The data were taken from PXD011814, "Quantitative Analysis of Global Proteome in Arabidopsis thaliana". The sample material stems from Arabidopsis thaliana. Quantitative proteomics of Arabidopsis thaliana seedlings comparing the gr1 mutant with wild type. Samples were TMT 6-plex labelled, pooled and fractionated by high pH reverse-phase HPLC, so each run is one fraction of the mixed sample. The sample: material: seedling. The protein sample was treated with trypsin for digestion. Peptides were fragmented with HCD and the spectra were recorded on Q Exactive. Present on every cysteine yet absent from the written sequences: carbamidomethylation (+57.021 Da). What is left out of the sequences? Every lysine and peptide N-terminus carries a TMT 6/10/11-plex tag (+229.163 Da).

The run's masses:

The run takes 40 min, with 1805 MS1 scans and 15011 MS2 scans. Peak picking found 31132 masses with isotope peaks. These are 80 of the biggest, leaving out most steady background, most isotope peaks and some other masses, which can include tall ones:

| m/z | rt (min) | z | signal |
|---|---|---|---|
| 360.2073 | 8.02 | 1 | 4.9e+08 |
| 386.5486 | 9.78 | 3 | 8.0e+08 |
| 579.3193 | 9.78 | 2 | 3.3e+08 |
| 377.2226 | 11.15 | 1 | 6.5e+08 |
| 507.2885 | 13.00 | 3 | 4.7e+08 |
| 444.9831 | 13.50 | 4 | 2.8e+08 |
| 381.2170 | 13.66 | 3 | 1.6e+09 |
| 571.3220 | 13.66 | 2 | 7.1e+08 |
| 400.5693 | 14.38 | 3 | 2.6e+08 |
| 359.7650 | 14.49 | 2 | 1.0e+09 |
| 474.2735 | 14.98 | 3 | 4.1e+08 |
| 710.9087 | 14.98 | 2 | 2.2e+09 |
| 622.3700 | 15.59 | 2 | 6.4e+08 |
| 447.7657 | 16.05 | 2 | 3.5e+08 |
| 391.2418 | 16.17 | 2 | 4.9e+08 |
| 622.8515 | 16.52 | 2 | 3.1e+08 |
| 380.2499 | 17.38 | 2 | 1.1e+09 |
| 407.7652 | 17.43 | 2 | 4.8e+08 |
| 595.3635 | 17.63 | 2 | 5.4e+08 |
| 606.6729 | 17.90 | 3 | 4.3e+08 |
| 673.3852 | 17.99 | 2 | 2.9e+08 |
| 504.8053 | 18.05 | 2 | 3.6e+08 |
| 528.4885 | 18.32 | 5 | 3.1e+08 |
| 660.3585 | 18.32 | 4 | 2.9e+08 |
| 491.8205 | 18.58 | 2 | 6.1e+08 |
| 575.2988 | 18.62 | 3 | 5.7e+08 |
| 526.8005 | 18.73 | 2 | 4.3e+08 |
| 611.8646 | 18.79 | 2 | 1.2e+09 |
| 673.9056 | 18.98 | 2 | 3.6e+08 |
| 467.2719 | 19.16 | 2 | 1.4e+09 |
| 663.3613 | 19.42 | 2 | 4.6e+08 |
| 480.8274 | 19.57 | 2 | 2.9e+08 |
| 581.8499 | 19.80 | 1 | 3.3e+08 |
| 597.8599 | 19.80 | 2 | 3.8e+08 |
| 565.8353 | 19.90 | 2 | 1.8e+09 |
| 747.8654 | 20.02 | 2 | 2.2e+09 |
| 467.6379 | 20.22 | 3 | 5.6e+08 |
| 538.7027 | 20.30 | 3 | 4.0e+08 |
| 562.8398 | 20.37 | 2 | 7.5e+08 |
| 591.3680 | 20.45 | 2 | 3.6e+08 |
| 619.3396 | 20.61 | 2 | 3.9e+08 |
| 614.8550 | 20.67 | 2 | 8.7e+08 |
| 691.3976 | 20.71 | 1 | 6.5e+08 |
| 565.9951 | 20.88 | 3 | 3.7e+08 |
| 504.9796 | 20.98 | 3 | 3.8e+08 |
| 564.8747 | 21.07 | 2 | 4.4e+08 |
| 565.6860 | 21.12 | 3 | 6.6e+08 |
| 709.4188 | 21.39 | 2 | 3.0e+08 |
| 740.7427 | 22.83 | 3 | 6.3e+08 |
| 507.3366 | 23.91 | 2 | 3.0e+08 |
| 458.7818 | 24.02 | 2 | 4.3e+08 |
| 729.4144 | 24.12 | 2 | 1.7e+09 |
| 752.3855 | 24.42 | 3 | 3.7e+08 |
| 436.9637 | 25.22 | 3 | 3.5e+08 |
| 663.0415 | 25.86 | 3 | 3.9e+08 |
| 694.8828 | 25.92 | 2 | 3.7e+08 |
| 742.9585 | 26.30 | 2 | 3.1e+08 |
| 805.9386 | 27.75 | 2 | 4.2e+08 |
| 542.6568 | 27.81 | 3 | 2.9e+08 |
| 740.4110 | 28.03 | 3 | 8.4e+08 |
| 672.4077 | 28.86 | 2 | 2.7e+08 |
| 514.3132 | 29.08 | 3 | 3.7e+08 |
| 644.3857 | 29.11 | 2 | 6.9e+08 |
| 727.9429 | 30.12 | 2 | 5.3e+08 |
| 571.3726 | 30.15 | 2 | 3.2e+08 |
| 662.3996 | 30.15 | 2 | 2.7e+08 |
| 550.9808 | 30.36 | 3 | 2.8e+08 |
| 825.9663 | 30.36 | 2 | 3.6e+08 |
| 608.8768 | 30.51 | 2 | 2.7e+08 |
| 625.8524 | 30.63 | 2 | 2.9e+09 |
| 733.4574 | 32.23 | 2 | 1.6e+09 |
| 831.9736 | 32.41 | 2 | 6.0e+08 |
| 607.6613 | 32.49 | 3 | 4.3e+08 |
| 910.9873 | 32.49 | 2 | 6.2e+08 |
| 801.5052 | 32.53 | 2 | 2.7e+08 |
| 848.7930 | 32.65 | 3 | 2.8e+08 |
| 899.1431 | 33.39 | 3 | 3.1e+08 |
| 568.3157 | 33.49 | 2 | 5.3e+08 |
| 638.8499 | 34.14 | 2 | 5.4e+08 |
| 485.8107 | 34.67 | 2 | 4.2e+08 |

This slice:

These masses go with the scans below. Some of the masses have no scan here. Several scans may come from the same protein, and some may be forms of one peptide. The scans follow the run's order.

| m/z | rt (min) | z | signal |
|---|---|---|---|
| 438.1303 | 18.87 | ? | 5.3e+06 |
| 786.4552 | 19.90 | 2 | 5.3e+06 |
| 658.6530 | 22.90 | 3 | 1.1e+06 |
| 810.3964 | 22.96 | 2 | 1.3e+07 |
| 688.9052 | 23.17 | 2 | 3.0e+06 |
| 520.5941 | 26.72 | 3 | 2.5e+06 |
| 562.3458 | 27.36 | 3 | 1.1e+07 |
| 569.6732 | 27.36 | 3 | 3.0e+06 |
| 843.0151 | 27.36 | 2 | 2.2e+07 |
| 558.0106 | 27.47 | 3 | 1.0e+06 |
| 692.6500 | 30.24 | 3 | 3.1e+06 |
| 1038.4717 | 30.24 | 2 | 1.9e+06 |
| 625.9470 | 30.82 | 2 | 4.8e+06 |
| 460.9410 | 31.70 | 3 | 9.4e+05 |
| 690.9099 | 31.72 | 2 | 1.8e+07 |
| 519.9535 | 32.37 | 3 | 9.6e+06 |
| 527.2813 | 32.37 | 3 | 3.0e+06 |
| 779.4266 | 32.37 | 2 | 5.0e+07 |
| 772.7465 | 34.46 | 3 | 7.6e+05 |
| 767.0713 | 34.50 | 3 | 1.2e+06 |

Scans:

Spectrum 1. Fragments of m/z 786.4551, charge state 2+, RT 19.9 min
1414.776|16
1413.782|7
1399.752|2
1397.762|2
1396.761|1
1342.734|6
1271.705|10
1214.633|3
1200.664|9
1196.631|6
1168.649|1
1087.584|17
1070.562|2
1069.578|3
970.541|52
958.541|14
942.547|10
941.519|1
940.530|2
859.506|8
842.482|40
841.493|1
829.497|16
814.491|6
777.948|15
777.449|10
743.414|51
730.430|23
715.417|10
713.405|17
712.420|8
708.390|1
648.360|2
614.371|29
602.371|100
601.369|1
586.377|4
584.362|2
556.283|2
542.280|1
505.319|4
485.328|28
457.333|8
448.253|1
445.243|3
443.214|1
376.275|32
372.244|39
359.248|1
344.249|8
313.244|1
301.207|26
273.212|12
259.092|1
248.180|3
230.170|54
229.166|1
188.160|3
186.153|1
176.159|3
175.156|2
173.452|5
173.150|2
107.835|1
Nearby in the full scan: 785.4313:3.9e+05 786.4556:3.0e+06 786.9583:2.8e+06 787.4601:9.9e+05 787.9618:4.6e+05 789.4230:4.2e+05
Top hit: AAIEEVQPEK - firm, 99%
Fragment annotation: 230.17 = cleaved tag, 259.09 = int(EE), 273.21 = a1, 301.21 = b1, 344.25 = a2, 359.25 = y1-NH3, 372.24 = b2, 376.28 = y1, 443.21 = int(AIEE), 457.33 = a3, 485.33 = b3, 505.32 = y2, 584.36 = y3-H2O, 586.38 = a4, 602.37 = y3, 614.37 = b4, 712.42 = y4-H2O, 713.41 = y4-NH3, 715.42 = a5, 730.43 = y4, 743.41 = b5, 777.45 = p-H2O^2, 777.95 = p-NH3^2, 814.49 = a6, 829.50 = y5, 842.48 = b6, 940.53 = y6-H2O, 941.52 = y6-NH3, 942.55 = a7, 958.54 = y6, 970.54 = b7, 1069.58 = y7-H2O, 1070.56 = y7-NH3, 1087.58 = y7, 1196.63 = b9, 1200.66 = y8, 1271.71 = y9

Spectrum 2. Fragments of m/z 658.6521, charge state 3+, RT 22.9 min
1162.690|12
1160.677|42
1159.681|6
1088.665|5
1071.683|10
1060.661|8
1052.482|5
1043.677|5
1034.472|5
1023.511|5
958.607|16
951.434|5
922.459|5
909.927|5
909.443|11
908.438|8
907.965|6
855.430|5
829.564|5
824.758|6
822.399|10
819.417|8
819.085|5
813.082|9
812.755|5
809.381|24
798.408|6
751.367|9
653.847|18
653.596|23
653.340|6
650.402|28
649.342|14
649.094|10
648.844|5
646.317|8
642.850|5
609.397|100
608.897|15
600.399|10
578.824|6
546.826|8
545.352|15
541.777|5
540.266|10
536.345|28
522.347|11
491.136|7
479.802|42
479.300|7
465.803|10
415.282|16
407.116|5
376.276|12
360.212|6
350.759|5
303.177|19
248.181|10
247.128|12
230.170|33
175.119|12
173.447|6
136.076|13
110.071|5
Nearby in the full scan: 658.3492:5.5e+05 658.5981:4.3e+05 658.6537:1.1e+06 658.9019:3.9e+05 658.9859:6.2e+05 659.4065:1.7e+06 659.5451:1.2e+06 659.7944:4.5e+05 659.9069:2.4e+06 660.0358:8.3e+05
Top hit: YM[Oxidation]PGGAETIYEVDQR - firm, 99%
Fragment annotation: 136.08 = imm Y, 175.12 = y1, 230.17 = cleaved tag, 303.18 = y2, 540.27 = b2, 646.32 = y5, 751.37 = b5, 809.38 = y6, 822.40 = b6, 922.46 = y7, 951.43 = b7, 1023.51 = y8, 1034.47 = b8-H2O, 1052.48 = b8

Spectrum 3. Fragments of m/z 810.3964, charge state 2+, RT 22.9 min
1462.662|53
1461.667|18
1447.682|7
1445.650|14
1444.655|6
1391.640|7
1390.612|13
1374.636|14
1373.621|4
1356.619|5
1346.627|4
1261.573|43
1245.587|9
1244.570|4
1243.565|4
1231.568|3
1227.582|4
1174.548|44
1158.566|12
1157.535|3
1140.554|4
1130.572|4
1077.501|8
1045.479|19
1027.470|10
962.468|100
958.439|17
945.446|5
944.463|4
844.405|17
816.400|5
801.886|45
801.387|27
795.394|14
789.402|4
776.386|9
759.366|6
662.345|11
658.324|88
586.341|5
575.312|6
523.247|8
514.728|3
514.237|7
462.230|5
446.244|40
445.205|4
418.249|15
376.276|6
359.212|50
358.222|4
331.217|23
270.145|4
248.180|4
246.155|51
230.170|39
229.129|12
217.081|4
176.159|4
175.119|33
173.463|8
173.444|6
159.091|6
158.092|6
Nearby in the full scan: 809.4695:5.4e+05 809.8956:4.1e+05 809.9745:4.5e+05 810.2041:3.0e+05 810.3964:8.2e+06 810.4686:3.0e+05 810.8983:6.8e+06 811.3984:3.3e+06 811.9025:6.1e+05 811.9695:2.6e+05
Top hit: ESPDWNSLSEAR - firm, 99%
Fragment annotation: 158.09 = y1-NH3, 159.09 = imm W, 175.12 = y1, 217.08 = int(SE), 229.13 = y2-NH3, 230.17 = cleaved tag, 246.16 = y2, 331.22 = a1, 359.21 = b1, 418.25 = a2, 445.21 = y4-NH3, 446.24 = b2, 462.23 = y4, 575.31 = y5, 658.32 = b4, 662.35 = y6, 759.37 = y7-NH3, 776.39 = y7, 801.39 = p-H2O^2, 801.89 = p-NH3^2, 844.41 = b5, 944.46 = y8-H2O, 945.45 = y8-NH3, 958.44 = b6, 962.47 = y8, 1027.47 = b7-H2O, 1045.48 = b7, 1077.50 = y9, 1130.57 = a8, 1140.55 = b8-H2O, 1158.57 = b8, 1174.55 = y10, 1227.58 = b9-H2O, 1243.57 = y11-H2O, 1244.57 = y11-H2O isotope, 1245.59 = b9, 1261.57 = y11, 1356.62 = b10-H2O, 1374.64 = b10

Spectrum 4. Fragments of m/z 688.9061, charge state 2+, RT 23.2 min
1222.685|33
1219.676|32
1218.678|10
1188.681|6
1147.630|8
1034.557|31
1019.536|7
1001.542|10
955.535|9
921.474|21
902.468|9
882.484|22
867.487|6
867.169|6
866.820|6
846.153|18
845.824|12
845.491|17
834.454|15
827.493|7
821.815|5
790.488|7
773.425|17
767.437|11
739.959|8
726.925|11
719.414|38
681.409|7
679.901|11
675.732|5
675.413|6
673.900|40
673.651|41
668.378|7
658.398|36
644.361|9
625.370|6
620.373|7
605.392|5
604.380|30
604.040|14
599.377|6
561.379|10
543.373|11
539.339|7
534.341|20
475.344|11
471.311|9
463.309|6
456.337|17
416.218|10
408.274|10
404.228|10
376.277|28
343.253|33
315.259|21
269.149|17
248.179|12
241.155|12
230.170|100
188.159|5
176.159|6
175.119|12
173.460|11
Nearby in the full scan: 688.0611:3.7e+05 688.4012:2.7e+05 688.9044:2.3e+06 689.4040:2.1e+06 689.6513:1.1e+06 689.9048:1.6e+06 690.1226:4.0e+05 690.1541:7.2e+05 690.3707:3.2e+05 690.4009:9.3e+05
Top hit: ILSN[Deamidated]DEVK - firm, 99%
Fragment annotation: 230.17 = cleaved tag, 315.26 = a1, 343.25 = b1, 376.28 = y1, 456.34 = b2, 475.34 = y2, 543.37 = b3, 658.40 = b4, 679.90 = p-H2O^2, 719.41 = y4, 773.43 = b5, 902.47 = b6, 921.47 = y6, 1001.54 = b7, 1034.56 = y7

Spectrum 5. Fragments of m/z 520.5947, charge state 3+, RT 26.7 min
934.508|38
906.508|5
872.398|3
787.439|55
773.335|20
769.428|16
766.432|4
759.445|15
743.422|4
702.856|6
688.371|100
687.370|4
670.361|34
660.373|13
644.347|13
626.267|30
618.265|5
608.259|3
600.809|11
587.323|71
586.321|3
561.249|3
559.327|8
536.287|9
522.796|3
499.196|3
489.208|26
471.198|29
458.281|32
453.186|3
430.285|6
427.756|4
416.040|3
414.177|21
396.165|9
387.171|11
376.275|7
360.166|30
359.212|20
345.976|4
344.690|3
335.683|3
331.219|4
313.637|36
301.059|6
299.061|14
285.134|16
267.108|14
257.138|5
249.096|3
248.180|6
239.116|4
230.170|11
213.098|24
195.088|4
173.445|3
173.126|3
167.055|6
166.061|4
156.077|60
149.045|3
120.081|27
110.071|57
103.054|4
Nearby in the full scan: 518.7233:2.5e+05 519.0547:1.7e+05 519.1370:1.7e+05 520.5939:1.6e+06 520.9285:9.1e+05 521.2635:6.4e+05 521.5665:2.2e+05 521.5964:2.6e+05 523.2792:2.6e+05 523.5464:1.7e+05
Top hit: EVETVFHEFGH - firm, 99%
Fragment annotation: 110.07 = imm H, 120.08 = imm F, 156.08 = y1, 195.09 = y2-H2O, 213.10 = y2, 230.17 = cleaved tag, 239.12 = int(HE-CO), 249.10 = int(HE-H2O), 257.14 = int(FH-CO), 267.11 = int(HE), 285.13 = int(FH), 313.64 = y5^2, 331.22 = a1, 359.21 = b1, 360.17 = y3, 387.17 = y6^2, 396.17 = int(FHE-H2O), 414.18 = int(FHE), 430.29 = a2, 458.28 = b2, 471.20 = y4-H2O, 489.21 = y4, 536.29 = b7^2, 559.33 = a3, 561.25 = int(FHEF), 587.32 = b3, 600.81 = b8^2, 608.26 = y5-H2O, 626.27 = y5, 660.37 = a4, 670.36 = b4-H2O, 688.37 = b4, 702.86 = b10^2, 759.45 = a5, 769.43 = b5-H2O, 773.34 = y6, 787.44 = b5, 872.40 = y7, 906.51 = a6, 934.51 = b6

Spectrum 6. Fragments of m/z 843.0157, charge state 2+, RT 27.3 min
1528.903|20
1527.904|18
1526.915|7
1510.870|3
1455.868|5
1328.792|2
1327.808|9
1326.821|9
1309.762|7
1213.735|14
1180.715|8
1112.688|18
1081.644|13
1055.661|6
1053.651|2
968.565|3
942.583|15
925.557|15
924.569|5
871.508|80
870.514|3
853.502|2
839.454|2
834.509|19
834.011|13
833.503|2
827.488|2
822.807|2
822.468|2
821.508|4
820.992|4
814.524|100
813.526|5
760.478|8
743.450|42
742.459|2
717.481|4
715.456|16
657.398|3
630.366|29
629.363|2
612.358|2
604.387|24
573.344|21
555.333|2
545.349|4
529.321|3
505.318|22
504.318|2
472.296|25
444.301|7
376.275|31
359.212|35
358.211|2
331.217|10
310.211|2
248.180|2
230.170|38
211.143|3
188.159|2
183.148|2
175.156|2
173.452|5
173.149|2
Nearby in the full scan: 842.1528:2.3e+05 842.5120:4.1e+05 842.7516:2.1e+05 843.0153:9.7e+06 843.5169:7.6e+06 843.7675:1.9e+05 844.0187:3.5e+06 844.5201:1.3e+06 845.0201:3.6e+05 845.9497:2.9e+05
Top hit: ELTGLQPIVEK - firm, 99%
Fragment annotation: 183.15 = int(PI-CO), 211.14 = int(PI), 230.17 = cleaved tag, 310.21 = int(PIV), 331.22 = a1, 359.21 = b1, 376.28 = y1, 444.30 = a2, 472.30 = b2, 505.32 = y2, 545.35 = a3, 555.33 = b3-H2O, 573.34 = b3, 604.39 = y3, 612.36 = b4-H2O, 630.37 = b4, 715.46 = a5, 743.45 = b5, 814.52 = y5, 834.01 = p-H2O^2, 834.51 = p-NH3^2, 853.50 = b6-H2O, 871.51 = b6, 924.57 = y6-H2O, 925.56 = y6-NH3, 942.58 = y6, 968.57 = b7, 1053.65 = a8, 1055.66 = y7, 1081.64 = b8, 1112.69 = y8, 1180.72 = b9, 1213.74 = y9, 1309.76 = b10, 1326.82 = y10

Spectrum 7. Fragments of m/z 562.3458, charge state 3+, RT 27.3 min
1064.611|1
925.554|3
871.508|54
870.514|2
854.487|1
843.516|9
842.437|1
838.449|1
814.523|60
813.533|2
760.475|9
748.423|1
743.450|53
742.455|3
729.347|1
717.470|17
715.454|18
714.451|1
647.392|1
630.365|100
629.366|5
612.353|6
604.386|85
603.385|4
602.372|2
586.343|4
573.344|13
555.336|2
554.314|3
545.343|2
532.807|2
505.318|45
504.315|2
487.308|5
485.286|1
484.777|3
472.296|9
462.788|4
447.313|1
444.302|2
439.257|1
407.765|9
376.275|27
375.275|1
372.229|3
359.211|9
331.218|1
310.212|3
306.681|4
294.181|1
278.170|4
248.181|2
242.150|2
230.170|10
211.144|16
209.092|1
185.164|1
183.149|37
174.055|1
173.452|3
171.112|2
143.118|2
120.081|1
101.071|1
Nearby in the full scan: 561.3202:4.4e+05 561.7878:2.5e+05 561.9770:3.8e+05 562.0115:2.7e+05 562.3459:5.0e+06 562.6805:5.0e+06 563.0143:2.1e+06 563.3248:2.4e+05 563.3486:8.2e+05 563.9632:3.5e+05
Same neutral mass as scan 6, at another charge and at about the same time. Recurring here: that scan's b3, b4, b5, b6, y1, y2, y3 and y5.
Top hit: ELTGLQPIVEK - firm, 99%
Fragment annotation: 101.07 = imm Q, 143.12 = int(GL-CO), 171.11 = int(GL), 183.15 = int(PI-CO), 211.14 = int(PI), 230.17 = cleaved tag, 242.15 = int(LQ), 294.18 = y3-NH3^2, 310.21 = int(PIV), 331.22 = a1, 359.21 = b1, 376.28 = y1, 407.77 = y5^2, 439.26 = int(PIVE), 444.30 = a2, 462.79 = y6-H2O^2, 472.30 = b2, 487.31 = y2-H2O, 505.32 = y2, 545.34 = a3, 555.34 = b3-H2O, 573.34 = b3, 602.37 = a4, 604.39 = y3, 612.35 = b4-H2O, 630.37 = b4, 715.45 = a5, 717.47 = y4, 743.45 = b5, 814.52 = y5, 843.52 = a6, 854.49 = b6-NH3, 871.51 = b6, 925.55 = y6-NH3, 1064.61 = b8-NH3

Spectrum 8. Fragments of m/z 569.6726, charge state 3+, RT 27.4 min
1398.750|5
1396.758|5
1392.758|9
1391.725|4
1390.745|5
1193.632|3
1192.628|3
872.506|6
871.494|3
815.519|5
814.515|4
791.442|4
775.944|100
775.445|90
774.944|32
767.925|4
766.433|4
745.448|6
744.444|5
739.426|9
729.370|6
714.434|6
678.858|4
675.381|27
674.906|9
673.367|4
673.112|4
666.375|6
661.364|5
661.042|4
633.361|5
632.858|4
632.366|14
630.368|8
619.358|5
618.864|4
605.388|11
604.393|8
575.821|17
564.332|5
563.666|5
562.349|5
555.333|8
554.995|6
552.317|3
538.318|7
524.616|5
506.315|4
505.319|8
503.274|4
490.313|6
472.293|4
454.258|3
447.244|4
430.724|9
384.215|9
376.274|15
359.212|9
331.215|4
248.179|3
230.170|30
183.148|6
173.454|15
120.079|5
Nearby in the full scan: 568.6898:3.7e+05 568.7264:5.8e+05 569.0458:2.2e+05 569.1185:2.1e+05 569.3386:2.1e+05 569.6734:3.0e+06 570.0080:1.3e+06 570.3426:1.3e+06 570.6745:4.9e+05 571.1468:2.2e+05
Top hit: unknown

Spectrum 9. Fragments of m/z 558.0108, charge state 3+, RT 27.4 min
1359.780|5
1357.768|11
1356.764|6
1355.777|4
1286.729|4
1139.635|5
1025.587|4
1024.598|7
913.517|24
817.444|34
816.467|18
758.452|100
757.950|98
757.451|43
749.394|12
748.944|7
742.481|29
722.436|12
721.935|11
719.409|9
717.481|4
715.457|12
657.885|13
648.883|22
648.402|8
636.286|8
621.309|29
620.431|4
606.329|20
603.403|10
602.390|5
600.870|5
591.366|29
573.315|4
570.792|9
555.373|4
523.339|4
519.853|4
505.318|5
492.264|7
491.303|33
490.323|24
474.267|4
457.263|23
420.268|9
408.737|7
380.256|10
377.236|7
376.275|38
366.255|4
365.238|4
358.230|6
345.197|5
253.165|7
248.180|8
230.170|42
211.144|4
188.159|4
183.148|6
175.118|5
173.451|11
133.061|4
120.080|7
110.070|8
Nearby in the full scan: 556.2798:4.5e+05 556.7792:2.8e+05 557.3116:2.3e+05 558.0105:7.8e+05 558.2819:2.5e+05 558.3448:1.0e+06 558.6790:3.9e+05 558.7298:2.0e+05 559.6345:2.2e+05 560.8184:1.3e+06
Top hit: FILRPPLDDK - firm, 99%
Fragment annotation: 120.08 = imm F, 230.17 = cleaved tag, 376.28 = y1, 377.24 = b1, 380.26 = b4^2, 408.74 = y5^2, 420.27 = b5-NH3^2, 457.26 = y6^2, 490.32 = b2, 491.30 = y2, 591.37 = b8^2, 603.40 = b3, 606.33 = y3, 648.40 = y9^2, 648.88 = b9^2, 719.41 = y4, 742.48 = b4-NH3, 816.47 = y5, 913.52 = y6

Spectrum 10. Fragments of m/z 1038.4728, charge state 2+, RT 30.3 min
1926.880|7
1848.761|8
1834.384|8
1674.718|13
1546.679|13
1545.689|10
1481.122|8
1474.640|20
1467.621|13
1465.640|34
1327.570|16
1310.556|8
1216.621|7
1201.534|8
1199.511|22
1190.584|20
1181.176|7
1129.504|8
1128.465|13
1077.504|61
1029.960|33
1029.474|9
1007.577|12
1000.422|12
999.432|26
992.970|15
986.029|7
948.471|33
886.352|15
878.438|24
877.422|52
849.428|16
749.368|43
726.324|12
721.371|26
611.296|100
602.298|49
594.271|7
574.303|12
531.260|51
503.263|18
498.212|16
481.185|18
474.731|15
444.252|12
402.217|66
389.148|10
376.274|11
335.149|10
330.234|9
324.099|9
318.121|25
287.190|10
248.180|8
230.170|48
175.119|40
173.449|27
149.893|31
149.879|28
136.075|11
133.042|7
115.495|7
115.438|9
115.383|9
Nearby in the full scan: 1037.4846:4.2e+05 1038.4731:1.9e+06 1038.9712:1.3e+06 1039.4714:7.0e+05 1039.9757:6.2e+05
Top hit: GDEAFQAEICDIYCR - firm, 99%
Fragment annotation: 133.04 = imm C(cam), 136.08 = imm Y, 175.12 = y1, 230.17 = cleaved tag, 287.19 = b1, 318.12 = y2-NH3, 324.10 = int(YC), 335.15 = y2, 389.15 = int(ICD), 402.22 = b2, 481.19 = y3-NH3, 498.21 = y3, 503.26 = a3, 531.26 = b3, 574.30 = a4, 594.27 = y4-NH3, 602.30 = b4, 611.30 = y4, 721.37 = a5, 726.32 = y5, 749.37 = b5, 849.43 = a6, 877.42 = b6, 886.35 = y6, 999.43 = y7, 1029.47 = p-H2O^2, 1029.96 = p-NH3^2, 1077.50 = b8, 1190.58 = b9, 1199.51 = y9, 1310.56 = y10-NH3, 1327.57 = y10, 1465.64 = b11, 1474.64 = y11, 1545.69 = y12, 1546.68 = y12 isotope, 1674.72 = y13

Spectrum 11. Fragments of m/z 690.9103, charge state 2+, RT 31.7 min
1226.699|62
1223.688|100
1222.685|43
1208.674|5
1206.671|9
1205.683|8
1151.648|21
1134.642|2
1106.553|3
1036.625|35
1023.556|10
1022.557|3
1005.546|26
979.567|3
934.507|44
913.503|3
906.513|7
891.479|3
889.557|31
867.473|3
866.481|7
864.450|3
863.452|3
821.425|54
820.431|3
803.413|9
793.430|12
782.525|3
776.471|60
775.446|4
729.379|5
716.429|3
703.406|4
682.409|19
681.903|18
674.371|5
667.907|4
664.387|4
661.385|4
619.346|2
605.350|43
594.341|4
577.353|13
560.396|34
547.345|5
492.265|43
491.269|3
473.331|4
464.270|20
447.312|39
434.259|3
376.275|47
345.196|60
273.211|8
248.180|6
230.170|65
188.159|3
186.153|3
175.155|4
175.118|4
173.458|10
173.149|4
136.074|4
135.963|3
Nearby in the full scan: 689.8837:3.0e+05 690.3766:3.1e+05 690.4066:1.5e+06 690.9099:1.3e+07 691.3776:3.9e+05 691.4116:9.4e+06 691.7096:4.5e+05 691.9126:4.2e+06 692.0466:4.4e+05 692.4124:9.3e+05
Top hit: DFLSELAK - firm, 99%
Fragment annotation: 230.17 = cleaved tag, 345.20 = b1, 376.28 = y1, 447.31 = y2, 464.27 = a2, 492.27 = b2, 560.40 = y3, 577.35 = a3, 605.35 = b3, 674.37 = b4-H2O, 681.90 = p-H2O^2, 682.41 = p-H2O^2 isotope, 776.47 = y5, 793.43 = a5, 803.41 = b5-H2O, 821.43 = b5, 889.56 = y6, 906.51 = a6, 934.51 = b6, 1005.55 = b7, 1036.63 = y7

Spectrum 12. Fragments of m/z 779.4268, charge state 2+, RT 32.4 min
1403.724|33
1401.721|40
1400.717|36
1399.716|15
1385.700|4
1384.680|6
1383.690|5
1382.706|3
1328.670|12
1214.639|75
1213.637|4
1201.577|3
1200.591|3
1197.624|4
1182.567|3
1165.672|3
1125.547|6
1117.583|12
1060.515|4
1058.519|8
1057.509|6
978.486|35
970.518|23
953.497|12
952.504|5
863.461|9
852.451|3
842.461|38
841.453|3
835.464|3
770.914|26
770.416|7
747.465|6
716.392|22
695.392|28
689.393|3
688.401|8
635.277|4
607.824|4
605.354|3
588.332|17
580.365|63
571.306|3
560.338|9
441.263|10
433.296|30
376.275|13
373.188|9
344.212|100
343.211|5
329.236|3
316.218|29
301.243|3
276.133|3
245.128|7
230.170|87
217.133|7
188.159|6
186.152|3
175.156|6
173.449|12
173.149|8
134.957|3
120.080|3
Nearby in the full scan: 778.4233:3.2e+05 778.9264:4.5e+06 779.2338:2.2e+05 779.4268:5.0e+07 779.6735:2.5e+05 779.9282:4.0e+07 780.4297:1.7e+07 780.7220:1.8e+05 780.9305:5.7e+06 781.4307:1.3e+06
Top hit: NPFQFDFGK - firm, 99%
Fragment annotation: 120.08 = imm F, 217.13 = int(PF-CO), 230.17 = cleaved tag, 245.13 = int(PF), 276.13 = int(FQ), 316.22 = a1, 344.21 = b1, 373.19 = int(PFQ), 376.28 = y1, 433.30 = y2, 441.26 = b2, 560.34 = a3, 571.31 = b3-NH3, 580.37 = y3, 588.33 = b3, 607.82 = y8^2, 635.28 = int(PFQFD), 688.40 = a4, 695.39 = y4, 716.39 = b4, 770.42 = p-H2O^2, 770.91 = p-NH3^2, 835.46 = a5, 842.46 = y5, 863.46 = b5, 952.50 = y6-H2O, 953.50 = y6-NH3, 970.52 = y6, 978.49 = b6, 1117.58 = y7, 1125.55 = b7, 1182.57 = b8, 1214.64 = y8

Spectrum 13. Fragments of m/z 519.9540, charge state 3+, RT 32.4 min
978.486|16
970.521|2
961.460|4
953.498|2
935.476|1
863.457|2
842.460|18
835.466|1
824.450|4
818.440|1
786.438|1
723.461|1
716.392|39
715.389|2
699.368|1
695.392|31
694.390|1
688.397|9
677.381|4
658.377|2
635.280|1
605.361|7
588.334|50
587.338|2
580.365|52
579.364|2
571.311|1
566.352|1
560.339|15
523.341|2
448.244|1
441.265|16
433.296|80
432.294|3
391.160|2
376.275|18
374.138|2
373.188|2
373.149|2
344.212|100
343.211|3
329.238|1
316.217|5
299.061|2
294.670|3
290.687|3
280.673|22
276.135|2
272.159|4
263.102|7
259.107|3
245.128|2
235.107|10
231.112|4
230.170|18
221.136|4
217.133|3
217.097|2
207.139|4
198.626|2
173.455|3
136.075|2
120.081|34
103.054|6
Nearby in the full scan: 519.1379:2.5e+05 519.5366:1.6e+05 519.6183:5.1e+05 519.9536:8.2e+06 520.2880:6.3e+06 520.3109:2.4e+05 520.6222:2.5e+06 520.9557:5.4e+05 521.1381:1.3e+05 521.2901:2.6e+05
Same neutral mass as scan 12, at another charge and at about the same time. Recurring here: that scan's b5, b6, y1, y2, y3, y4, y5 and y6.
Top hit: NPFQFDFGK - firm, 99%
Fragment annotation: 120.08 = imm F, 217.13 = int(PF-CO), 230.17 = cleaved tag, 235.11 = int(FD-CO), 245.13 = int(PF), 263.10 = int(FD), 276.14 = int(FQ), 290.69 = y3^2, 316.22 = a1, 344.21 = b1, 373.19 = int(PFQ), 376.28 = y1, 391.16 = int(QFD), 433.30 = y2, 441.27 = b2, 560.34 = a3, 571.31 = b3-NH3, 580.37 = y3, 588.33 = b3, 635.28 = int(PFQFD), 677.38 = y4-H2O, 688.40 = a4, 695.39 = y4, 699.37 = b4-NH3, 716.39 = b4, 824.45 = y5-H2O, 835.47 = a5, 842.46 = y5, 863.46 = b5, 953.50 = y6-NH3, 961.46 = b6-NH3, 970.52 = y6, 978.49 = b6

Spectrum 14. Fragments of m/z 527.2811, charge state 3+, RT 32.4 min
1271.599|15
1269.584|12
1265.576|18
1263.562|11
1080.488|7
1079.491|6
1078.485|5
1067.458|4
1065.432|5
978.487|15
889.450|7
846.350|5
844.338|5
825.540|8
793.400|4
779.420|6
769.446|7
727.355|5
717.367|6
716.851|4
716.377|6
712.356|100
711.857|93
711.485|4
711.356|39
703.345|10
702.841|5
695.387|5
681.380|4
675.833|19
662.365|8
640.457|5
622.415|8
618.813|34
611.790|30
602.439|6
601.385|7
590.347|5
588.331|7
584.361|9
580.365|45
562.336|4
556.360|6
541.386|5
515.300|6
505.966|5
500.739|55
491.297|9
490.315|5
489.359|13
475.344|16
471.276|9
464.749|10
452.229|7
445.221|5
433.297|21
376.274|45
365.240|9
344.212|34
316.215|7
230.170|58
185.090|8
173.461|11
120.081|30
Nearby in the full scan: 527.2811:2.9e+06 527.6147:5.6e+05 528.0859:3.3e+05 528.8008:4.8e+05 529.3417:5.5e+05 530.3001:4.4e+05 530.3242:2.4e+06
Against scan 13, the neutral mass is about 21.98 Da heavier. Shared peaks include scan 13's b1, b3, y1, y2 and y3. Moved by the same mass: that scan's y4 to 717.37.
Top hit: NPFQFDFGK + a sodium ion in place of a proton (+21.982 Da) (site open) - good, 90%
Fragment annotation: 120.08 = imm F, 230.17 = cleaved tag, 316.22 = a1, 344.21 = b1, 376.27 = y1, 433.30 = y2, 580.37 = y3, 588.33 = b3, 618.81 = y8^2, 717.37 = y4

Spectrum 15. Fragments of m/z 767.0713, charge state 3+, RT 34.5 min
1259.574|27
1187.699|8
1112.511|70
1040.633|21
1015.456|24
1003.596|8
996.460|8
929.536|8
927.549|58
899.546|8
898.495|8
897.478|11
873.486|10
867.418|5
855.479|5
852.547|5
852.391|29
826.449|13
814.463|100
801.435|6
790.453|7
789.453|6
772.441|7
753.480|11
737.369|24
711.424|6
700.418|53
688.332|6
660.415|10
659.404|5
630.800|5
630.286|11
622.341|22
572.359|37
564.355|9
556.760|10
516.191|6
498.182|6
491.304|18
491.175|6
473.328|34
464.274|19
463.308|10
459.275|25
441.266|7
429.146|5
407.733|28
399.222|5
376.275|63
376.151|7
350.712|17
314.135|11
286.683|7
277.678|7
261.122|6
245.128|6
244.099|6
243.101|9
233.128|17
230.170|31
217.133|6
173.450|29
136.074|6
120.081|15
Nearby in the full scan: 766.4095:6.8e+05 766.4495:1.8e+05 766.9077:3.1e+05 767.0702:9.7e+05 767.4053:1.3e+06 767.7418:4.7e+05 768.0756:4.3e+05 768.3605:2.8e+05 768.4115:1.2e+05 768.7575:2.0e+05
Top hit: AASLQNLIFPYDDMDK - firm, 99%
Fragment annotation: 120.08 = imm F, 136.07 = imm Y, 217.13 = int(FP-CO), 230.17 = cleaved tag, 233.13 = int(PY-CO), 245.13 = int(FP), 261.12 = int(PY), 376.15 = int(PYD), 376.28 = y1, 441.27 = b3-H2O, 459.28 = b3, 491.18 = int(PYDD), 491.30 = y2, 556.76 = y7^2, 572.36 = b4, 622.34 = y3, 630.29 = y8^2, 700.42 = b5, 737.37 = y4, 814.46 = b6, 852.39 = y5, 899.55 = a7, 927.55 = b7, 1015.46 = y6, 1040.63 = b8, 1112.51 = y7, 1187.70 = b9, 1259.57 = y8

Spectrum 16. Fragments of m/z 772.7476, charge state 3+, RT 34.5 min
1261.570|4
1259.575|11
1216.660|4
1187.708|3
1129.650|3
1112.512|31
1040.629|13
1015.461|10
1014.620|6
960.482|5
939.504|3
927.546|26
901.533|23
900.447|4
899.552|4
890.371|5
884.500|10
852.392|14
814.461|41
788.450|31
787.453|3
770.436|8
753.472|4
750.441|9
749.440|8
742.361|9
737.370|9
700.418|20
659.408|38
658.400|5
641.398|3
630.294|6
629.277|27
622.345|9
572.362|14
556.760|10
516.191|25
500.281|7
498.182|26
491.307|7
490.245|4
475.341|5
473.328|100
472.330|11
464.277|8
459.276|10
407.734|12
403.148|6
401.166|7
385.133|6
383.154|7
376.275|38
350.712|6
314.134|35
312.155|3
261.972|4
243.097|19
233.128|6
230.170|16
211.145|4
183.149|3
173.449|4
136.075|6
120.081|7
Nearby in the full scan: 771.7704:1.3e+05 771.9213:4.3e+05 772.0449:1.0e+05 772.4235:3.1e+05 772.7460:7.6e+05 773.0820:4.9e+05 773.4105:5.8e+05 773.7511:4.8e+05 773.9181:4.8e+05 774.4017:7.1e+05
Top hit: AASLQNLIFP[Oxidation]YDDMDK isolated at M+1 - good, 90%
Fragment annotation: 120.08 = imm F, 136.08 = imm Y, 230.17 = cleaved tag, 376.28 = y1, 459.28 = b3, 491.31 = y2, 572.36 = b4, 622.35 = y3, 700.42 = b5, 737.37 = y4, 814.46 = b6, 852.39 = y5, 899.55 = a7, 927.55 = b7, 1015.46 = y6, 1040.63 = b8, 1187.71 = b9

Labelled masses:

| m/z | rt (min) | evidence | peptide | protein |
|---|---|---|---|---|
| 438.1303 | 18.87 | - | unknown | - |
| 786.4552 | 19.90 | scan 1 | AAIEEVQPEK | CYOP |
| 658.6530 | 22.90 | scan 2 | YM[Oxidation]PGGAETIYEVDQR | CYOP |
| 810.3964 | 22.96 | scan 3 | ESPDWNSLSEAR | CYOP |
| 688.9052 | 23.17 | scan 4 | ILSN[Deamidated]DEVK | PTAC16 |
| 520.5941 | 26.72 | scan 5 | EVETVFHEFGH | CYOP (or a close relative) |
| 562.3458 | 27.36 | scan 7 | ELTGLQPIVEK | TIC110 |
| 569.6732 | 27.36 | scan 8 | unknown | - |
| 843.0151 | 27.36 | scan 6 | ELTGLQPIVEK | TIC110 |
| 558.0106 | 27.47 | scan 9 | FILRPPLDDK | RNC1 |
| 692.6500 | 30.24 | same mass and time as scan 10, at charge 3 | GDEAFQAEICDIYCR | TIC110 |
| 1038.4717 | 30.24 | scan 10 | GDEAFQAEICDIYCR | TIC110 |
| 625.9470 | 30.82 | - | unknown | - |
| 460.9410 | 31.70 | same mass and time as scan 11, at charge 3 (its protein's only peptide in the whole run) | DFLSELAK | PDC2 (rests on one peptide) |
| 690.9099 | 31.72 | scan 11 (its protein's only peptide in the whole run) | DFLSELAK | PDC2 (rests on one peptide) |
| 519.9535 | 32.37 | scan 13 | NPFQFDFGK | PTAC16 |
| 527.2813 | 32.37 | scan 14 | NPFQFDFGK with a sodium ion in place of a proton (+21.982 Da) (unlocalised) | PTAC16 |
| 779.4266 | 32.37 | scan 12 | NPFQFDFGK | PTAC16 |
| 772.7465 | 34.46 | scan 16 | AASLQNLIFP[Oxidation]YDDMDK isolated at M+1 | RNC1 |
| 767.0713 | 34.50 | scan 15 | AASLQNLIFPYDDMDK | RNC1 |

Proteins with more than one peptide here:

- Scans 1, 2, 3 and 5: 4 peptides of Probable cytosolic oligopeptidase A (CYOP, Q949P2). These scans cover residues 90-99, 121-132, 477-487 and 579-593 of its 701 residues. 1 of the peptides could also come from a close relative.
- Scans 4, 12, 13 and 14: 2 peptides of Protein PLASTID TRANSCRIPTIONALLY ACTIVE 16, chloroplastic (PTAC16, Q9STF2). These scans cover residues 55-63 and 140-147 of its 510 residues.
- Scans 6, 7 and 10: 2 peptides of Protein TIC110, chloroplastic (TIC110, Q8LPR9). These scans cover residues 76-86 and 181-195 of its 1016 residues.
- Scans 9, 15 and 16: 2 peptides of Ribonuclease III domain-containing protein RNC1, chloroplastic (RNC1, Q9SZV0). These scans cover residues 91-100 and 242-257 of its 537 residues.